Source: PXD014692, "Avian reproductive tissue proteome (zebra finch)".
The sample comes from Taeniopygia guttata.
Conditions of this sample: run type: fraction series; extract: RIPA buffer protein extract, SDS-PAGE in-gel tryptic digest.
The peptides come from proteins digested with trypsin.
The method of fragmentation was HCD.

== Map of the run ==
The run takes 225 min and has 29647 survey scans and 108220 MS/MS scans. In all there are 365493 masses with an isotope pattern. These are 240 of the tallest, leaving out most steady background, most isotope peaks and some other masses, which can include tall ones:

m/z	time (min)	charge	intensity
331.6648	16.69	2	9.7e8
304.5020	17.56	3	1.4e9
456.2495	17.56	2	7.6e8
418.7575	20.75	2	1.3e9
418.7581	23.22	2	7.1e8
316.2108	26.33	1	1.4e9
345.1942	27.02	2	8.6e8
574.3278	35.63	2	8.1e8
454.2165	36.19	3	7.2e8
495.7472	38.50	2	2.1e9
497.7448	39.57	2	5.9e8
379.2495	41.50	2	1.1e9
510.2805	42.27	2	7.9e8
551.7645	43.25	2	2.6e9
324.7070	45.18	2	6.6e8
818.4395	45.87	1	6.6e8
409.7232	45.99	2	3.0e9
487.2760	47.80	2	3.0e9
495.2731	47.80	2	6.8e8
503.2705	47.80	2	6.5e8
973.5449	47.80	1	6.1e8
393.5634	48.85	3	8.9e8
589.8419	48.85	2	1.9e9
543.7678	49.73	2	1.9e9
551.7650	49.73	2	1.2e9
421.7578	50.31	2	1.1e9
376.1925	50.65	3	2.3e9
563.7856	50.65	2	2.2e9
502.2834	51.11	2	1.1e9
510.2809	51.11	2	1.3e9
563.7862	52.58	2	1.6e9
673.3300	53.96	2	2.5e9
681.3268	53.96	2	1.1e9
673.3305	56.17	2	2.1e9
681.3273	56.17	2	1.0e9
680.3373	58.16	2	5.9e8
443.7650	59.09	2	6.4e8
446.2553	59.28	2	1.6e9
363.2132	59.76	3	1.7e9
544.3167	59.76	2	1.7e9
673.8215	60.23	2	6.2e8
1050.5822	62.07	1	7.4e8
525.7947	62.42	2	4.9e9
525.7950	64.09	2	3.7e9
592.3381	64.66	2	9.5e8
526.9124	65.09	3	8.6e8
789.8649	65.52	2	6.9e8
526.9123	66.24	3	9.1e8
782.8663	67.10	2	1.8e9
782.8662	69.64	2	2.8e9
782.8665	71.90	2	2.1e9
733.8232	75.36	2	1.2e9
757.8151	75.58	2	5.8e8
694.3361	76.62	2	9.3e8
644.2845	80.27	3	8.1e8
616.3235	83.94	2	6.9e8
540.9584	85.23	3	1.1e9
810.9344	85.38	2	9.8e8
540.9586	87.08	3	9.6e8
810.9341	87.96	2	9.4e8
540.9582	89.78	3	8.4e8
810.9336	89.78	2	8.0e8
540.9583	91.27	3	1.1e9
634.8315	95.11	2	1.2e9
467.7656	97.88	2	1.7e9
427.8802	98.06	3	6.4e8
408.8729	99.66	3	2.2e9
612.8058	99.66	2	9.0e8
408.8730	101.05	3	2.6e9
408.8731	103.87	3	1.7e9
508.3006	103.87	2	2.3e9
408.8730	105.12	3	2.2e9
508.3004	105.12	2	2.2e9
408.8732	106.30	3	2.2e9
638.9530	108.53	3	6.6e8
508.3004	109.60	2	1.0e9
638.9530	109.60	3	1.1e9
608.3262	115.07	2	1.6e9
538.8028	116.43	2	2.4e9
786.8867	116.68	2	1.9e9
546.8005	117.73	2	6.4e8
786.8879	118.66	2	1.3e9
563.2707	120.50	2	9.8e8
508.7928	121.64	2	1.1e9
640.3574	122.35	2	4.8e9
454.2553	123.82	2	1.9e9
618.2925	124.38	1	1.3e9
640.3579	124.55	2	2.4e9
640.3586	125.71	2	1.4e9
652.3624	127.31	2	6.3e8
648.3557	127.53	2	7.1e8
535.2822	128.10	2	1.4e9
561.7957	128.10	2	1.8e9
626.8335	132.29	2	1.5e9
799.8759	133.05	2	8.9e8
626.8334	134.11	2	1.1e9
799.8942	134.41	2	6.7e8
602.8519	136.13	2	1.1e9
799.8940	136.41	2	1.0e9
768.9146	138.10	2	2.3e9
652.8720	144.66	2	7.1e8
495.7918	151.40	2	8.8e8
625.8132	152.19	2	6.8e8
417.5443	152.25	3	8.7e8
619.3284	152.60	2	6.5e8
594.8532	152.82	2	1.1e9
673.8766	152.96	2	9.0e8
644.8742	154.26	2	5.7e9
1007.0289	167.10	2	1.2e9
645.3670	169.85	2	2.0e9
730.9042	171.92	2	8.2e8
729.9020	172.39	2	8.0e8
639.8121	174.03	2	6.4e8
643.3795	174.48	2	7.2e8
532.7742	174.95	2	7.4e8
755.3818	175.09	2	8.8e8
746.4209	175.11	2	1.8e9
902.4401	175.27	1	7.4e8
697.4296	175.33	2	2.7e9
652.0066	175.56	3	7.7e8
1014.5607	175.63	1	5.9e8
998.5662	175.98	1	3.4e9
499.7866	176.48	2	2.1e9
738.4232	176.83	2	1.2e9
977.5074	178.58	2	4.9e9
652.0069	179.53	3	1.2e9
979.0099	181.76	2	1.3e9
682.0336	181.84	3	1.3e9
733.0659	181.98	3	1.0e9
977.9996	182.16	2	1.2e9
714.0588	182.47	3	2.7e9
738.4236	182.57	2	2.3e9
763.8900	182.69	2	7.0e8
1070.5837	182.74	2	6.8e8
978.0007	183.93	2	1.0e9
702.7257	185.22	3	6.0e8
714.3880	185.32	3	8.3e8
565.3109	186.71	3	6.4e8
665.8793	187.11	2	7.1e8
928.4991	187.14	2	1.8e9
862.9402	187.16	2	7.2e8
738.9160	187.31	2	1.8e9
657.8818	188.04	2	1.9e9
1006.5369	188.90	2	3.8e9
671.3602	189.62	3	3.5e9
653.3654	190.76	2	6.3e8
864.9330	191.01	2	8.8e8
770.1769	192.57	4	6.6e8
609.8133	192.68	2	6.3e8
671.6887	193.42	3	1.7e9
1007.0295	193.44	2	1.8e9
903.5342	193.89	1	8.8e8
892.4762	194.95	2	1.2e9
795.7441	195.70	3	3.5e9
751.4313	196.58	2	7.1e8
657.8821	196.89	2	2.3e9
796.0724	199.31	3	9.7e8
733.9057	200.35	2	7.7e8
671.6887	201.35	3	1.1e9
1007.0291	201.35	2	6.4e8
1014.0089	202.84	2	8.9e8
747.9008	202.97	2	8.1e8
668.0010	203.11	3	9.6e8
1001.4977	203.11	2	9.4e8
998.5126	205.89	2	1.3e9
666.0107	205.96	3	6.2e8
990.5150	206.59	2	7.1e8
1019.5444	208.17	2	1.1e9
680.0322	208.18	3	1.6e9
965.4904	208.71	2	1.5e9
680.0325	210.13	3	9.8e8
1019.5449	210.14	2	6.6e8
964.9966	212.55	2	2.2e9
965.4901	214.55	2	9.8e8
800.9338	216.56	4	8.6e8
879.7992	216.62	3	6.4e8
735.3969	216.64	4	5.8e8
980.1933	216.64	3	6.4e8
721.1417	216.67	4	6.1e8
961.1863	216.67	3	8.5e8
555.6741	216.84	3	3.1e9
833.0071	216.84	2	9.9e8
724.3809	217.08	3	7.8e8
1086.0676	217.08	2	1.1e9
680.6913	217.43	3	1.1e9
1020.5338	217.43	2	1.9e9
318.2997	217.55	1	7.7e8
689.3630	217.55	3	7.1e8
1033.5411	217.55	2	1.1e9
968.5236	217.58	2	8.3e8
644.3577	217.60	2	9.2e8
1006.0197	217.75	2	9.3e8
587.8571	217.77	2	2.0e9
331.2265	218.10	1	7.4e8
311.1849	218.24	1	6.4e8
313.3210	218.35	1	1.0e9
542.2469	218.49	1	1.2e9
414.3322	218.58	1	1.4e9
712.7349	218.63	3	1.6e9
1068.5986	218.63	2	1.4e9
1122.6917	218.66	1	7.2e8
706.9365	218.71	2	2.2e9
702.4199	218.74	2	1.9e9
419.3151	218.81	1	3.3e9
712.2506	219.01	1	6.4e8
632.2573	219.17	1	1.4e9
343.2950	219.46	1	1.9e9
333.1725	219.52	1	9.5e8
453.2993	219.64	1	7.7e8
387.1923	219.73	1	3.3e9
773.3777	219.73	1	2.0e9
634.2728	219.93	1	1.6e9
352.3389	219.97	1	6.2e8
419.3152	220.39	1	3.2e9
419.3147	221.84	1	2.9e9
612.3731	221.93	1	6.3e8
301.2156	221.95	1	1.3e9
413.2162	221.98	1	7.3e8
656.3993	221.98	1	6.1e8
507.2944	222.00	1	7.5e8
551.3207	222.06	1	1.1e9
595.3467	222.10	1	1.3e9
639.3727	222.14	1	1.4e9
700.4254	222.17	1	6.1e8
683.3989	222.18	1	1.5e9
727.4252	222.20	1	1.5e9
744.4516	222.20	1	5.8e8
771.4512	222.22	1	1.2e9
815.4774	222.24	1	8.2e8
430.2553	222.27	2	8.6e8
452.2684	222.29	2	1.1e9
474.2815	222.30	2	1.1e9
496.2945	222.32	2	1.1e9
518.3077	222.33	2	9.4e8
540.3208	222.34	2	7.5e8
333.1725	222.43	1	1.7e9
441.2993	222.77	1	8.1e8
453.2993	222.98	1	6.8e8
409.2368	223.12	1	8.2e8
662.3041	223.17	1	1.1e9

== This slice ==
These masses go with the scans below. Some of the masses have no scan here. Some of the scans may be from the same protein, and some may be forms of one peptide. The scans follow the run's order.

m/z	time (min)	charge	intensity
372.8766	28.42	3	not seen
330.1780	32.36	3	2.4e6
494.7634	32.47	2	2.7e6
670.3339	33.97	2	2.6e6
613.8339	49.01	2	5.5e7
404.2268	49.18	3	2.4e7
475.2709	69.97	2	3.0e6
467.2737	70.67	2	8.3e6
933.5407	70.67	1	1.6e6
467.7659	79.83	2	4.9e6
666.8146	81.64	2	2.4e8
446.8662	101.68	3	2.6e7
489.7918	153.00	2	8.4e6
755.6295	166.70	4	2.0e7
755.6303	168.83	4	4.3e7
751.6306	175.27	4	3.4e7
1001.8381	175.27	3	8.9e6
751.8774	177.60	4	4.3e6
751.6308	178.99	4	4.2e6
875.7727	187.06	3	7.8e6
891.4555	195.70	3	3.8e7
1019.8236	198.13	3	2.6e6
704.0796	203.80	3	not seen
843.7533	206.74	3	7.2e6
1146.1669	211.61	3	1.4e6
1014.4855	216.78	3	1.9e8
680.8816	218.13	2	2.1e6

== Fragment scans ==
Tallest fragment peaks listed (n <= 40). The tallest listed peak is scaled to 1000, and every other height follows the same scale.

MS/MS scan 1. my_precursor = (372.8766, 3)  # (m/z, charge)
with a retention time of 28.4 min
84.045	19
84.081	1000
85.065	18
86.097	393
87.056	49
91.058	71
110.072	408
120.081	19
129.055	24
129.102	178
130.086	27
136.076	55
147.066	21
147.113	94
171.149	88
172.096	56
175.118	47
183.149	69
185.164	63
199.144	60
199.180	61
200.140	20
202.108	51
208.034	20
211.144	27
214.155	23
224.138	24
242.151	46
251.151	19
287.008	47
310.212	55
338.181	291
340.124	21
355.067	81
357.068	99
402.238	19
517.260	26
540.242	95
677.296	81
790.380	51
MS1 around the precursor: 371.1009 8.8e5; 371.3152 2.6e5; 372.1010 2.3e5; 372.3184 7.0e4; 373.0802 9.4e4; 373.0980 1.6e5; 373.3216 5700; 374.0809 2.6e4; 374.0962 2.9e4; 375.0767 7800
Shortlist:
1. KVVIHSDYR (confidence 99%)
Peak labels: 84.08 [immonium K-NH3], 110.07 [immonium H], 86.10 [immonium L/I], 338.18 [y(2)], 540.24 [y(4)], 677.30 [y(5)], 310.21 [b(3)-NH3], 136.08 [immonium Y], 790.38 [y(6)], 175.12 [y(1)], 211.14 [b(2)-NH3], 340.12 [HSD internal]

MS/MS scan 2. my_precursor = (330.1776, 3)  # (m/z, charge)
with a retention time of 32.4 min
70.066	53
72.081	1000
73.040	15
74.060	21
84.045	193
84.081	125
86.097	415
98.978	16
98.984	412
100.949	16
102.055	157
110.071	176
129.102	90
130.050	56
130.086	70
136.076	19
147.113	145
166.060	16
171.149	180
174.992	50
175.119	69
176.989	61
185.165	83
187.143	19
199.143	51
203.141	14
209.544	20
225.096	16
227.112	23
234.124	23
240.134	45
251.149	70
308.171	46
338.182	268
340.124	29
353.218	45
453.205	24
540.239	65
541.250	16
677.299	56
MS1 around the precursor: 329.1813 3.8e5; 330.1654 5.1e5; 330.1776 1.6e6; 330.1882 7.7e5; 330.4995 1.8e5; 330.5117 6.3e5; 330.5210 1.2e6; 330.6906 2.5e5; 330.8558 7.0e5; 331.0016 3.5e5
Against scan 1, this peptide measures about 128.10 Da lighter. Shared peaks include scan 1's y(1), y(2), y(4) and y(5).
Shortlist:
1. VVIHSDYR (confidence 99%)
Peak labels: 72.08 [immonium V], 86.10 [immonium L/I], 338.18 [y(2)], 171.15 [a(2)], 110.07 [immonium H], 251.15 [IH internal], 175.12 [y(1)], 540.24 [y(4)], 677.30 [y(5)], 199.14 [b(2)], 340.12 [HSD internal], 453.21 [y(3)], 227.11 [y(3)++], 136.08 [immonium Y], 225.10 [HS internal]

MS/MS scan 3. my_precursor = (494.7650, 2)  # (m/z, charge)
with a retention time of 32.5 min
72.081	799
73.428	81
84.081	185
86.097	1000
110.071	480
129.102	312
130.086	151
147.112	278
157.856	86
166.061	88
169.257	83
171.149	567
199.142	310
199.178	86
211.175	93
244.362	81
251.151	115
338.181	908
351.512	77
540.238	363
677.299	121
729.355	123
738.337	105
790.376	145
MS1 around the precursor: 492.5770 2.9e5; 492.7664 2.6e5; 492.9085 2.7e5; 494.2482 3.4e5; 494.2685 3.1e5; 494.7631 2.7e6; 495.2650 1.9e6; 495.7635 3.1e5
Same neutral mass as scan 2, in a different charge state and at about the same time. The peaks in common include that scan's b(2), y(2), y(4) and y(5).
Shortlist:
1. VVIHSDYR (confidence 95%)
Peak labels: 86.10 [immonium L/I], 338.18 [y(2)], 72.08 [immonium V], 171.15 [a(2)], 110.07 [immonium H], 540.24 [y(4)], 199.14 [b(2)], 790.38 [y(6)], 677.30 [y(5)], 251.15 [IH internal]

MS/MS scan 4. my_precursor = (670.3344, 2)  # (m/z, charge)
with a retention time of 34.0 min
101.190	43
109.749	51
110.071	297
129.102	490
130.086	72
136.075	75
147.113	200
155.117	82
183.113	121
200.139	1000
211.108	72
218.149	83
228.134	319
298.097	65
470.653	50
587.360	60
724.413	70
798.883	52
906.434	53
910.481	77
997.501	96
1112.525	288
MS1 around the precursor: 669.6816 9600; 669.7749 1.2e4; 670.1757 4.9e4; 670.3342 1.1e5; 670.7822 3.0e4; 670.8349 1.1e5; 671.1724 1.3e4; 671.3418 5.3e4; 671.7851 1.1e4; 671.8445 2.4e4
Shortlist:
1. NLDSADHLQQAK (confidence 99%)
Peak labels: 200.14 [a(2)], 129.10 [y(1)-H2O], 228.13 [b(2)], 110.07 [immonium H], 1112.53 [y(10)], 147.11 [y(1)], 997.50 [y(9)], 218.15 [y(2)], 910.48 [y(8)], 130.09 [y(1)-NH3], 211.11 [b(2)-NH3], 724.41 [y(6)], 587.36 [y(5)]

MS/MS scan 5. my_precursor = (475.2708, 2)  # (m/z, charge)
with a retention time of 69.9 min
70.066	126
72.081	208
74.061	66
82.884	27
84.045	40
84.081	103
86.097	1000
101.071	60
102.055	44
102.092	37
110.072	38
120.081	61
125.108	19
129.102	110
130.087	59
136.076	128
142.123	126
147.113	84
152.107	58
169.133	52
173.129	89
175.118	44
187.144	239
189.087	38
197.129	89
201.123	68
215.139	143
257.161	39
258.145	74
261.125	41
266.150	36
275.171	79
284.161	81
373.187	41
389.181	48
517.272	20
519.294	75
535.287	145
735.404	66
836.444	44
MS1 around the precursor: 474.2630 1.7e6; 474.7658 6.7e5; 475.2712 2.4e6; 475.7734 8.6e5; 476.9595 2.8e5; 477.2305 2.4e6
Shortlist:
1. LTSLP[Oxidation]FQK (confidence 75%)
Peak labels: 86.10 [immonium L/I], 187.14 [a(2)], 535.29 [y(4)], 215.14 [b(2)], 70.07 [immonium P], 129.10 [y(1)-H2O], 84.08 [immonium K-NH3], 197.13 [b(2)-H2O], 173.13 [SL-CO internal], 147.11 [y(1)], 284.16 [b(3)-H2O], 275.17 [y(2)], 258.15 [y(2)-NH3], 201.12 [SL internal], 735.40 [y(6)], 74.06 [immonium T], 120.08 [immonium F], 101.07 [immonium Q], 130.09 [y(1)-NH3], 389.18 [P[Oxidation]FQ internal], 836.44 [y(7)], 261.13 [P[Oxidation]F internal], 84.05 [immonium Q-NH3], 257.16 [y(2)-H2O], 189.09 [TS internal]

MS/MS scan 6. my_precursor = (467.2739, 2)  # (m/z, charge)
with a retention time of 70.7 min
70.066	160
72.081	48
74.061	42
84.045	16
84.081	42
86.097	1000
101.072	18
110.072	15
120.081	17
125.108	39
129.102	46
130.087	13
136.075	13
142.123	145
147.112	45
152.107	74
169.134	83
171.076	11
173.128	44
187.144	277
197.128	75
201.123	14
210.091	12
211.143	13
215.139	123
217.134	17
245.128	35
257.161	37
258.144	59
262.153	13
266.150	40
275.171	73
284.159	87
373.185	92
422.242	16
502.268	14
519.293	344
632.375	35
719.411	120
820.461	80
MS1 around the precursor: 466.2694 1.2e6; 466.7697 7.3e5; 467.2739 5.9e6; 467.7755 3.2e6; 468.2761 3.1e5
Shortlist:
1. LTSLPFQK (confidence 99%)
Peak labels: 86.10 [immonium L/I], 519.29 [y(4)], 187.14 [a(2)], 70.07 [immonium P], 215.14 [b(2)], 719.41 [y(6)], 373.19 [PFQ internal], 284.16 [b(3)-H2O], 820.46 [y(7)], 197.13 [b(2)-H2O], 275.17 [y(2)], 258.14 [y(2)-NH3], 129.10 [y(1)-H2O], 147.11 [y(1)], 173.13 [SL-CO internal], 84.08 [immonium K-NH3], 74.06 [immonium T], 257.16 [y(2)-H2O], 245.13 [PF internal], 632.38 [y(5)], 101.07 [immonium Q], 120.08 [immonium F], 217.13 [PF-CO internal], 84.05 [immonium Q-NH3], 422.24 [y(3)], 502.27 [y(4)-NH3], 201.12 [SL internal], 211.14 [LP internal], 130.09 [y(1)-NH3]

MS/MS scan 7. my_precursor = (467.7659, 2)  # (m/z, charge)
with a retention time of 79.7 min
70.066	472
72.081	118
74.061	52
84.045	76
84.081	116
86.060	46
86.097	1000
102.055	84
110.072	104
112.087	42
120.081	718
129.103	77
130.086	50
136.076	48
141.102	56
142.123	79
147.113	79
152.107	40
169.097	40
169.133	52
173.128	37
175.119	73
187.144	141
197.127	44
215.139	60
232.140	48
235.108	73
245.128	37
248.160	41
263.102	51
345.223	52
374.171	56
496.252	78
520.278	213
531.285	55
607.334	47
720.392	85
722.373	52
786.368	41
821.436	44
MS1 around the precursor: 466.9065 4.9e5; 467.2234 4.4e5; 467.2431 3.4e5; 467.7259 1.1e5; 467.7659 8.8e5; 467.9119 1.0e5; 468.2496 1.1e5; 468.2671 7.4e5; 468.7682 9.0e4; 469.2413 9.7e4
Relative to scan 6, the neutral mass is about 0.98 Da heavier. Recurring here: scan 6's b(2) and y(1). Moved by the same mass: that scan's y(4) to 520.28, y(6) to 720.39, y(7) to 821.44.
Shortlist:
1. LTSLPFQ[Deamidated]K (confidence 95%)
Peak labels: 86.10 [immonium L/I], 120.08 [immonium F], 70.07 [immonium P], 520.28 [y(4)], 187.14 [a(2)], 84.08 [immonium K-NH3], 720.39 [y(6)], 147.11 [y(1)], 129.10 [y(1)-H2O], 215.14 [b(2)], 374.17 [PFQ[Deamidated] internal], 74.06 [immonium T], 130.09 [y(1)-NH3], 821.44 [y(7)], 197.13 [b(2)-H2O], 245.13 [PF internal]

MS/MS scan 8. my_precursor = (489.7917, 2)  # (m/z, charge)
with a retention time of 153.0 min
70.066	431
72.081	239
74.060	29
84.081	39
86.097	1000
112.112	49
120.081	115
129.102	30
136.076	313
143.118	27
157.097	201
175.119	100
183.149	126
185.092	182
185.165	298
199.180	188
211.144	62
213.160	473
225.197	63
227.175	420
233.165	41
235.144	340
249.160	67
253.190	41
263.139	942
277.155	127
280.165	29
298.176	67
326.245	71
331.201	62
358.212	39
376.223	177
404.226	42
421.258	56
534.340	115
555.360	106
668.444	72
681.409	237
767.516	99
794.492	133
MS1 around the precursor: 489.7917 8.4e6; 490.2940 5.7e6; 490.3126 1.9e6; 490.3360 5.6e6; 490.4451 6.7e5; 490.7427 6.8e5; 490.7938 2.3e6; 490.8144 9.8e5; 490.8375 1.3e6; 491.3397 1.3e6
Shortlist:
1. SPLFIFVR (confidence 99%)
Peak labels: 86.10 [immonium L/I], 70.07 [immonium P], 72.08 [immonium V], 681.41 [y(5)], 157.10 [a(2)], 185.09 [b(2)], 794.49 [y(6)], 183.15 [PL-CO internal], 120.08 [immonium F], 534.34 [y(4)], 175.12 [y(1)], 298.18 [b(3)], 211.14 [PL internal], 421.26 [y(3)], 404.23 [y(3)-NH3], 358.21 [PLF internal], 280.17 [b(3)-H2O]

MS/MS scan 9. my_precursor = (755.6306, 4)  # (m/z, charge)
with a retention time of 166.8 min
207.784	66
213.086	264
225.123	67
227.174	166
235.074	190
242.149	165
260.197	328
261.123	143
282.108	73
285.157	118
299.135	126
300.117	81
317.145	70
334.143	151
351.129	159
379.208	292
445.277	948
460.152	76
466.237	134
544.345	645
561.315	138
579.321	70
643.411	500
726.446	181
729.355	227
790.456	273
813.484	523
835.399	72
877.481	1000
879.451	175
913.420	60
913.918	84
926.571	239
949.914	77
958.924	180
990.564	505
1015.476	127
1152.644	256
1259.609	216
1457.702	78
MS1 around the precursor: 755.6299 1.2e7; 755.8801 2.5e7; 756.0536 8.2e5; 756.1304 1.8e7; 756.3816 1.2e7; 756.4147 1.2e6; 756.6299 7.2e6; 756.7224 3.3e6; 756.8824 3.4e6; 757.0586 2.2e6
Shortlist:
1. IQHSITAQDHQPTPDSC[Carbamidomethyl]ILSM[Oxidation]VVGQLK (confidence 99%)
Peak labels: 877.48 [y(8)], 445.28 [y(4)], 544.35 [y(5)], 813.48 [y(8)-CH4SO], 990.56 [y(9)], 643.41 [y(6)], 260.20 [y(2)], 379.21 [b(3)], 790.46 [y(7)], 213.09 [PD internal], 926.57 [y(9)-CH4SO], 729.36 [b(13)++], 1259.61 [b(11)], 235.07 [SM[Oxidation] internal], 726.45 [y(7)-CH4SO], 958.92 [b(17)++], 879.45 [b(8)], 227.17 [IL internal], 242.15 [b(2)], 334.14 [SM[Oxidation]V internal], 561.32 [b(5)-H2O], 466.24 [b(4)], 1015.48 [b(18)++], 285.16 [VGQ internal], 300.12 [PDS internal], 1457.70 [b(13)], 949.91 [b(17)-H2O++], 460.15 [PDSC[Carbamidomethyl] internal], 282.11 [PDS-H2O internal], 835.40 [b(15)++], 579.32 [b(5)], 225.12 [b(2)-NH3]

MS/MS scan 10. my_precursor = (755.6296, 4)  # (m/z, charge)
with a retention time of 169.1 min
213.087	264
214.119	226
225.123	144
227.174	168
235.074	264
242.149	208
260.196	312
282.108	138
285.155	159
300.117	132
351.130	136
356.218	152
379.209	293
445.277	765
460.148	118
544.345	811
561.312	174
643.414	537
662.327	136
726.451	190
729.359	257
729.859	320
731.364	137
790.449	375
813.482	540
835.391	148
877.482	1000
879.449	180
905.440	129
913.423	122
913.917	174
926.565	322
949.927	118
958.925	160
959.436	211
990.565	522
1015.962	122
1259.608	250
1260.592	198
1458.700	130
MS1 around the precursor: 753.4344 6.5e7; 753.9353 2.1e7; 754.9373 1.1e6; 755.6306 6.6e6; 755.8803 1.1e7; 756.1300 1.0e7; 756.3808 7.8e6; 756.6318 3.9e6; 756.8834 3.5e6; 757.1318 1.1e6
Same precursor as scan 9, but 2 min later. Shared peaks include scan 9's b(17)++, y(2), y(4), y(5), y(6), y(7), y(8) and y(9).
Shortlist:
1. IQHSITAQDHQPTPDSC[Carbamidomethyl]ILSM[Oxidation]VVGQLK (confidence 99%)
Peak labels: 877.48 [y(8)], 544.35 [y(5)], 445.28 [y(4)], 813.48 [y(8)-CH4SO], 643.41 [y(6)], 990.57 [y(9)], 790.45 [y(7)], 926.57 [y(9)-CH4SO], 729.86 [b(13)++ 13C], 260.20 [y(2)], 379.21 [b(3)], 213.09 [PD internal], 235.07 [SM[Oxidation] internal], 729.36 [b(13)++], 1259.61 [b(11)], 242.15 [b(2)], 726.45 [y(7)-CH4SO], 561.31 [b(5)-H2O], 227.17 [IL internal], 958.93 [b(17)++], 285.16 [VGQ internal], 835.39 [b(15)++], 225.12 [b(2)-NH3], 282.11 [PDS-H2O internal], 300.12 [PDS internal], 460.15 [PDSC[Carbamidomethyl] internal], 949.93 [b(17)-H2O++]

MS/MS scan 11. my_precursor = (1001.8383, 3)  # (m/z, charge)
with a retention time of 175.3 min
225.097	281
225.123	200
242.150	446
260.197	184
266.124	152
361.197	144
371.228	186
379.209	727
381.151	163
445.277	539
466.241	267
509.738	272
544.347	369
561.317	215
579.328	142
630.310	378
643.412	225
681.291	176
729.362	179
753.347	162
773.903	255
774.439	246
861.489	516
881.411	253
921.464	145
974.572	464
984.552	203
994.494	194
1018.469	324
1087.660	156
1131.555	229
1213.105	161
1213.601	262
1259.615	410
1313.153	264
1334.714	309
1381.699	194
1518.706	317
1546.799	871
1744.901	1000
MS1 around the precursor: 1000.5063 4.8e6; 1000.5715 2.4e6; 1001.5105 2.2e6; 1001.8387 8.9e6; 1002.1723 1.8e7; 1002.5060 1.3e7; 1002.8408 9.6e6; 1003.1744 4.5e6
Against scan 10, this peptide measures about 16.00 Da lighter. Recurring here: that scan's b(2), b(3), b(11), b(13)++, y(2), y(4), y(5) and y(6). Moved by the same mass: scan 10's y(8) to 861.49, y(9) to 974.57.
Shortlist:
1. IQHSITAQDHQPTPDSC[Carbamidomethyl]ILSMVVGQLK (confidence 99%)
Peak labels: 1744.90 [y(16)], 1546.80 [y(14)], 379.21 [b(3)], 445.28 [y(4)], 861.49 [y(8)], 974.57 [y(9)], 242.15 [b(2)], 1259.62 [b(11)], 630.31 [b(11)++], 544.35 [y(5)], 1334.71 [y(12)], 225.10 [HS internal], 466.24 [b(4)], 1313.15 [y(24)++], 1213.60 [y(22)++ 13C], 773.90 [y(14)++], 1131.56 [b(10)], 643.41 [y(6)], 561.32 [b(5)-H2O], 225.12 [b(2)-NH3], 1381.70 [y(25)++], 994.49 [b(9)], 371.23 [y(3)-NH3], 260.20 [y(2)], 729.36 [b(13)++], 381.15 [QDH internal], 1213.11 [y(22)++], 1087.66 [y(10)], 266.12 [QH internal], 921.46 [y(25)+++], 361.20 [b(3)-H2O], 579.33 [b(5)]

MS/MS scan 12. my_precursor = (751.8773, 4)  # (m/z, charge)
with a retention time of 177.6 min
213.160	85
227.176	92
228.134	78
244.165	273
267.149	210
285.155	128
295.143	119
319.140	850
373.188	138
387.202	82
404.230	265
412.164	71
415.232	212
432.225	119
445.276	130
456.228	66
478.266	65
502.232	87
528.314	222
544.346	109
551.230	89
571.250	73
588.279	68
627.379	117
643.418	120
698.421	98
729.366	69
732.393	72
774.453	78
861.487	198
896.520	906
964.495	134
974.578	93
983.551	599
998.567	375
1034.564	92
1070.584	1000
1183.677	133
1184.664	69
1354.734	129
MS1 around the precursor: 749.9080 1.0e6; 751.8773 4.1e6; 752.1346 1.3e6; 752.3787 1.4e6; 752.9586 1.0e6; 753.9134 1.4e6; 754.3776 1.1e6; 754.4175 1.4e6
Shortlist:
1. IQHSITAQDHQPTPDSC[Carbamidomethyl]ILSMVVGQLK selected as M+1 (confidence 50%)
2. IQHSITAQDHQ[Deamidated]PTPDSC[Carbamidomethyl]ILSMVVGQLK (confidence 15%)
3. IQHSITAQ[Deamidated]DHQPTPDSC[Carbamidomethyl]ILSMVVGQLK (confidence 15%)
4. IQ[Deamidated]HSITAQDHQPTPDSC[Carbamidomethyl]ILSMVVGQLK (confidence 10%)
Either deamidation, or the instrument picked a heavier isotope.
Peak labels, assuming the first: 861.49 [y(8)], 445.28 [y(4)], 643.42 [y(6)], 544.35 [y(5)], 974.58 [y(9)], 774.45 [y(7)], 729.37 [b(13)++]

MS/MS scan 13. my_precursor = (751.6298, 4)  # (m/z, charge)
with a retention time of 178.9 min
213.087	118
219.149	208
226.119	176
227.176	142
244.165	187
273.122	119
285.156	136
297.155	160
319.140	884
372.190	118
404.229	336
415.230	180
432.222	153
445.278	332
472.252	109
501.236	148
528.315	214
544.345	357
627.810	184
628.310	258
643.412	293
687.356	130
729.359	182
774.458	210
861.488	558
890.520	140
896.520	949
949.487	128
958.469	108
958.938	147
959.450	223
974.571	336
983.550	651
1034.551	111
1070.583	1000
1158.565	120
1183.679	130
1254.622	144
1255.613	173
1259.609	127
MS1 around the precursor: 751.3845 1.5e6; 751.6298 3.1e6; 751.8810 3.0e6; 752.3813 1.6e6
The same neutral mass as scan 11, at another charge, but 4 min later. Recurring here: scan 11's b(11), b(13)++, y(4), y(5), y(6), y(8) and y(9).
Shortlist:
1. IQHSITAQDHQPTPDSC[Carbamidomethyl]ILSMVVGQLK (confidence 90%)
Peak labels: 861.49 [y(8)], 544.35 [y(5)], 974.57 [y(9)], 445.28 [y(4)], 643.41 [y(6)], 774.46 [y(7)], 729.36 [b(13)++], 958.94 [b(17)++], 285.16 [VGQ internal], 1259.61 [b(11)]

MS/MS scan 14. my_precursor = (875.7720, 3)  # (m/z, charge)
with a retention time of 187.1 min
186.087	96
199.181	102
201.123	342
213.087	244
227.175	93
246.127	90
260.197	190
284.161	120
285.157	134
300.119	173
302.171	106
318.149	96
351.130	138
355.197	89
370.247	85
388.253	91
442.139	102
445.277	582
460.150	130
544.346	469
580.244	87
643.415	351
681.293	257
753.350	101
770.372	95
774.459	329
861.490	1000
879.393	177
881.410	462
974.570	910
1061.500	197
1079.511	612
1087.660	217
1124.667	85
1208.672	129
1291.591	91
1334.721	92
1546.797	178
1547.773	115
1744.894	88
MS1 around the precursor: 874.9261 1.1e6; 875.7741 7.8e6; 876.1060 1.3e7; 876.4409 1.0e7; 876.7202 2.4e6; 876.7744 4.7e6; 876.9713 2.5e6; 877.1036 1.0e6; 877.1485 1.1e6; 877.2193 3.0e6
Against scan 13, this peptide measures about 378.20 Da lighter. Shared peaks include that scan's y(4), y(5), y(6), y(7), y(8) and y(9). Shifted by that mass: scan 13's b(11) to 881.41 (b(8) here).
Shortlist:
1. SITAQDHQPTPDSC[Carbamidomethyl]ILSMVVGQLK (confidence 99%)
Peak labels: 861.49 [y(8)], 974.57 [y(9)], 1079.51 [b(10)], 445.28 [y(4)], 544.35 [y(5)], 881.41 [b(8)], 643.42 [y(6)], 201.12 [b(2)], 774.46 [y(7)], 213.09 [PD internal], 1087.66 [y(10)], 1061.50 [b(10)-H2O], 260.20 [y(2)], 1546.80 [y(14)], 300.12 [PDS internal], 285.16 [VGQ internal], 460.15 [PDSC[Carbamidomethyl] internal], 284.16 [b(3)-H2O], 302.17 [b(3)], 199.18 [IL-CO internal], 753.35 [b(7)], 186.09 [GQ internal], 318.15 [SMV internal], 227.18 [IL internal], 1334.72 [y(12)], 1291.59 [b(12)], 388.25 [y(3)], 355.20 [b(4)-H2O], 1744.89 [y(16)], 370.25 [y(3)-H2O]

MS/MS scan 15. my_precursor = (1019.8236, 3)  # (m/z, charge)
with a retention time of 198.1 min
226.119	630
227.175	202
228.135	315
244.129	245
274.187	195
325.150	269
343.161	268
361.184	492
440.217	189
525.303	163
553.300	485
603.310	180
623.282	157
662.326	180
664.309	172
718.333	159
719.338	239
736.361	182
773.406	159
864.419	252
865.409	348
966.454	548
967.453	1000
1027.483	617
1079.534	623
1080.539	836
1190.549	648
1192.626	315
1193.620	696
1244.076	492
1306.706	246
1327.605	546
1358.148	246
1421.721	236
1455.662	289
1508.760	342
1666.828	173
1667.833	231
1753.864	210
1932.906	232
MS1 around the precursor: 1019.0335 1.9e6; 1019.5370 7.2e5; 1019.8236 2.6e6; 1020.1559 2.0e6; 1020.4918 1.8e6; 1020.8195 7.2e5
Shortlist:
1. GDK[Carboxymethyl]PIWEQIGSSFVQHYYQLFDADR (confidence 30%)
Peak labels: 1190.55 [y(9)], 1027.48 [y(8)], 1327.61 [y(10)], 361.18 [y(3)], 1455.66 [y(11)], 864.42 [y(7)], 719.34 [y(6)-NH3], 1932.91 [y(16)], 736.36 [y(6)], 664.31 [y(10)++], 623.28 [y(5)]

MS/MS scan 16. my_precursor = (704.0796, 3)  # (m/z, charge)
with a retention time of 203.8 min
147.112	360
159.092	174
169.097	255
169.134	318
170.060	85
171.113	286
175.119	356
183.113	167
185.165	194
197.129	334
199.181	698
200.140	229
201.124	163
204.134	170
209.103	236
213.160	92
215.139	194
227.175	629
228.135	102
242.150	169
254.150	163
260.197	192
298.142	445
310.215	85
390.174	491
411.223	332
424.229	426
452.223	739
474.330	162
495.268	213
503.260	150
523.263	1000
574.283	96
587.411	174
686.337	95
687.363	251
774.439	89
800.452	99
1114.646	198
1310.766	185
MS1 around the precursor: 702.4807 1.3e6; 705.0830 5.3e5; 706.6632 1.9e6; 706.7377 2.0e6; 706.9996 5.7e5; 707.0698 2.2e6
Shortlist:
1. LLYPAELPVGNDQLLTILK (confidence 90%)
Peak labels: 199.18 [a(2)], 227.18 [b(2)], 298.14 [PAE internal], 147.11 [y(1)], 411.22 [PAEL internal], 687.36 [b(6)], 1114.65 [y(10)], 260.20 [y(2)], 1310.77 [y(12)], 587.41 [y(5)], 254.15 [PVG internal], 474.33 [y(4)], 800.45 [b(7)]

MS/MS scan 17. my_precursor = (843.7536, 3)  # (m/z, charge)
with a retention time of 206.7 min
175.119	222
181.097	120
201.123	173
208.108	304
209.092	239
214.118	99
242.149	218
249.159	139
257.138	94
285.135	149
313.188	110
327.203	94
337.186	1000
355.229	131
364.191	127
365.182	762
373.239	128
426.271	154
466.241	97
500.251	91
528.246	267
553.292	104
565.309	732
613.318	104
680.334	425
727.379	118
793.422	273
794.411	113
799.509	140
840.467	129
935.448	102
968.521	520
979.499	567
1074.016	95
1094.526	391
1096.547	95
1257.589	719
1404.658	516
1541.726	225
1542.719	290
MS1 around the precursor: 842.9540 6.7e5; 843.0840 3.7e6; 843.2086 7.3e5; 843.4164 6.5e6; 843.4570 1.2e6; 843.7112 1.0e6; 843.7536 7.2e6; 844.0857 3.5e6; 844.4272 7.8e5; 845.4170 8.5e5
Shortlist:
1. QPGVYISIQHFYDWIDYNIR selected as M+2 (confidence 99%)
Peak labels: 365.18 [b(4)-NH3], 565.31 [y(4)], 1257.59 [y(9)], 979.50 [y(7)], 968.52 [b(9)-H2O], 1404.66 [y(10)], 680.33 [y(5)], 1094.53 [y(8)], 208.11 [b(2)-H2O], 1542.72 [y(11) 13C], 793.42 [y(6)], 528.25 [b(5)-NH3], 209.09 [b(2)-NH3], 1541.73 [y(11)], 175.12 [y(1)], 242.15 [IQ internal], 201.12 [IS internal], 285.14 [HF internal], 840.47 [b(8)-H2O], 727.38 [b(7)-H2O], 553.29 [b(10)-H2O++], 935.45 [y(14)++], 466.24 [SIQH internal], 257.14 [HF-CO internal]

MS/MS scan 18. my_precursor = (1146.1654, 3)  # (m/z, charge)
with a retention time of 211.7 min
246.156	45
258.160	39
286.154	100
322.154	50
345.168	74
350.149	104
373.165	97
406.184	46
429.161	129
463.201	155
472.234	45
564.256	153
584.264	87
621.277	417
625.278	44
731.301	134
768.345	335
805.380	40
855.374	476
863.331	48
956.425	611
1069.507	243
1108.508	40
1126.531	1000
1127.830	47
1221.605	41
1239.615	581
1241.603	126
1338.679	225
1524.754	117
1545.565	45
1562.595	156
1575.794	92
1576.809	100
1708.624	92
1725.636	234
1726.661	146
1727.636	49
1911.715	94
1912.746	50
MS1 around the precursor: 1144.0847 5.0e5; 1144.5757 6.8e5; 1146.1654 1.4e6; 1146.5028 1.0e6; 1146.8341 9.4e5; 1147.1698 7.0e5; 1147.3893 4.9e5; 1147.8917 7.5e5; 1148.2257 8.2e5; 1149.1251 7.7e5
Shortlist:
1. GDSGGPLM[Oxidation]C[Carbamidomethyl]QDNNAEYWWVIGLTSFGTGC[Carbamidomethyl]AR selected as M+1 (confidence 95%)
Peak labels: 1126.53 [y(11)], 956.43 [y(9)], 1239.62 [y(12)], 855.37 [y(8)], 621.28 [y(6)], 768.35 [y(7)], 1069.51 [y(10)], 1725.64 [b(16)], 1338.68 [y(13)], 1562.60 [b(15)], 463.20 [y(4)], 564.26 [y(5)], 731.30 [b(8)], 1524.75 [y(14)], 350.15 [YW internal], 286.15 [WV internal], 373.17 [WW internal], 1911.72 [b(17)], 1708.62 [b(16)-NH3], 584.26 [b(7)], 345.17 [WW-CO internal], 322.15 [YW-CO internal], 406.18 [y(3)], 246.16 [y(2)], 1545.57 [b(15)-NH3], 472.23 [WWV internal], 1221.61 [y(12)-H2O], 1108.51 [y(11)-H2O], 258.16 [WV-CO internal]

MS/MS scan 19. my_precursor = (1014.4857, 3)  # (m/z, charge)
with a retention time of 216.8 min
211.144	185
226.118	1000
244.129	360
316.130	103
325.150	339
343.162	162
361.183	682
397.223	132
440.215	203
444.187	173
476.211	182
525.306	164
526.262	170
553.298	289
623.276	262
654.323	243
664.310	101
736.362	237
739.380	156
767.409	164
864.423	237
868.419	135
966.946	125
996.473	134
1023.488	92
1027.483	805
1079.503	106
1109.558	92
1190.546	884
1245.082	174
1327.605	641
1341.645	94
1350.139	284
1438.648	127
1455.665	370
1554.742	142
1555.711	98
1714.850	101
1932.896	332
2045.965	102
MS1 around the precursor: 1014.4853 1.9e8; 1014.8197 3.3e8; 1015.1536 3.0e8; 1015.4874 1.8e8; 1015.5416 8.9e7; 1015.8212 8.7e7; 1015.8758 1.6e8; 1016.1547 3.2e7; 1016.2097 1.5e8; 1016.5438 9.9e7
Shortlist:
1. [Acetyl]-GDKPIWEQIGSSFVQHYYQLFDADR (confidence 99%)
Peak labels: 1190.55 [y(9)], 1027.48 [y(8)], 361.18 [y(3)], 1327.61 [y(10)], 1455.67 [y(11)], 244.13 [DK internal], 325.15 [b(3)-H2O], 1932.90 [y(16)], 553.30 [b(5)], 1350.14 [y(22)++], 623.28 [y(5)], 654.32 [PIWEQ internal], 736.36 [y(6)], 864.42 [y(7)], 440.22 [b(4)], 211.14 [PI internal], 476.21 [y(4)], 1245.08 [y(20)++], 444.19 [WEQ internal], 525.31 [a(5)], 767.41 [PIWEQI internal], 343.16 [b(3)], 739.38 [b(6)], 1554.74 [y(12)], 868.42 [b(7)], 996.47 [b(8)], 397.22 [PIW internal], 1438.65 [y(11)-NH3], 966.95 [y(16)++], 316.13 [WE internal], 2045.97 [y(17)], 664.31 [y(10)++], 1714.85 [b(15)], 1341.65 [y(22)-NH3++], 1109.56 [b(9)], 1023.49 [y(17)++]

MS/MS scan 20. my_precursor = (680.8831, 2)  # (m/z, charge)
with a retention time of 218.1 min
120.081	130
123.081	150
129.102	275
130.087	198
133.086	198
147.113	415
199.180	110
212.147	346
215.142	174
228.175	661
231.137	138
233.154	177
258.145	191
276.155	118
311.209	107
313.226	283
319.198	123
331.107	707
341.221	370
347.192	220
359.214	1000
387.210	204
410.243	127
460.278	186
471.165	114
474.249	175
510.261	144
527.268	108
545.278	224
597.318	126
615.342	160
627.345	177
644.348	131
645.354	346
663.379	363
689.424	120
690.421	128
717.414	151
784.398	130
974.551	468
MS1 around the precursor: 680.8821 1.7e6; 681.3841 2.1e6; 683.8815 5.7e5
Shortlist: no confident match

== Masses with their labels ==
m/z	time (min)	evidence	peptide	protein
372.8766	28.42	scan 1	KVVIHSDYR	Acrosin (A0A674GB36)
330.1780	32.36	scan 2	VVIHSDYR	Acrosin (A0A674GB36)
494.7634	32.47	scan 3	VVIHSDYR	Acrosin (A0A674GB36)
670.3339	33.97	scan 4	NLDSADHLQQAK	a variant or close relative of Acrosin (A0A674GB36)
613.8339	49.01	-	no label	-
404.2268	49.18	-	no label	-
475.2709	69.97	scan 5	LTSLP[Oxidation]FQK (uncertain)	NUTF2, if the peptide is right
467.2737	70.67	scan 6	LTSLPFQK	NUTF2
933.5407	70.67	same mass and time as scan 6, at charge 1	LTSLPFQK	NUTF2
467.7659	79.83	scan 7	LTSLPFQ[Deamidated]K	NUTF2
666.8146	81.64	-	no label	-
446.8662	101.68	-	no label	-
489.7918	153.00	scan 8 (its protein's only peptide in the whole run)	SPLFIFVR	BCL2L11 (rests on one peptide)
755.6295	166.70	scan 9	IQHSITAQDHQPTPDSC[Carbamidomethyl]ILSM[Oxidation]VVGQLK	NUTF2
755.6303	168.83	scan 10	IQHSITAQDHQPTPDSC[Carbamidomethyl]ILSM[Oxidation]VVGQLK	NUTF2
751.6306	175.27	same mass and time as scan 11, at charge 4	IQHSITAQDHQPTPDSC[Carbamidomethyl]ILSMVVGQLK	NUTF2
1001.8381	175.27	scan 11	IQHSITAQDHQPTPDSC[Carbamidomethyl]ILSMVVGQLK	NUTF2
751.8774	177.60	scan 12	IQHSITAQDHQPTPDSC[Carbamidomethyl]ILSMVVGQLK selected as M+1 (uncertain)	NUTF2
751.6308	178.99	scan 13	IQHSITAQDHQPTPDSC[Carbamidomethyl]ILSMVVGQLK	NUTF2
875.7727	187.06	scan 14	SITAQDHQPTPDSC[Carbamidomethyl]ILSMVVGQLK	NUTF2
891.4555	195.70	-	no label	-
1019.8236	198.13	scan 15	GDK[Carboxymethyl]PIWEQIGSSFVQHYYQLFDADR (only a guess)	NUTF2, if the peptide is right
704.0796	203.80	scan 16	LLYPAELPVGNDQLLTILK	POSTN
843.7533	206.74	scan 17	QPGVYISIQHFYDWIDYNIR selected as M+2	Acrosin (A0A674GB36)
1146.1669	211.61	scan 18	GDSGGPLM[Oxidation]C[Carbamidomethyl]QDNNAEYWWVIGLTSFGTGC[Carbamidomethyl]AR selected as M+1	Acrosin (A0A674GB36)
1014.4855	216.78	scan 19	[Acetyl]-GDKPIWEQIGSSFVQHYYQLFDADR	NUTF2
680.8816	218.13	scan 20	no label	-

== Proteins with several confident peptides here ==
- Scans 1, 2, 3, 4, 17 and 18: 5 peptides of Acrosin (LOC105759945, A0A674GB36) or of its close relatives.
- Scans 6, 7, 9, 10, 11, 12, 13, 14 and 19: 4 peptides of NTF2-related export protein (NUTF2, A0A674H812). These scans cover residues 2-26 and 56-90 of its 147 residues. Scans 5 and 15 may belong here too.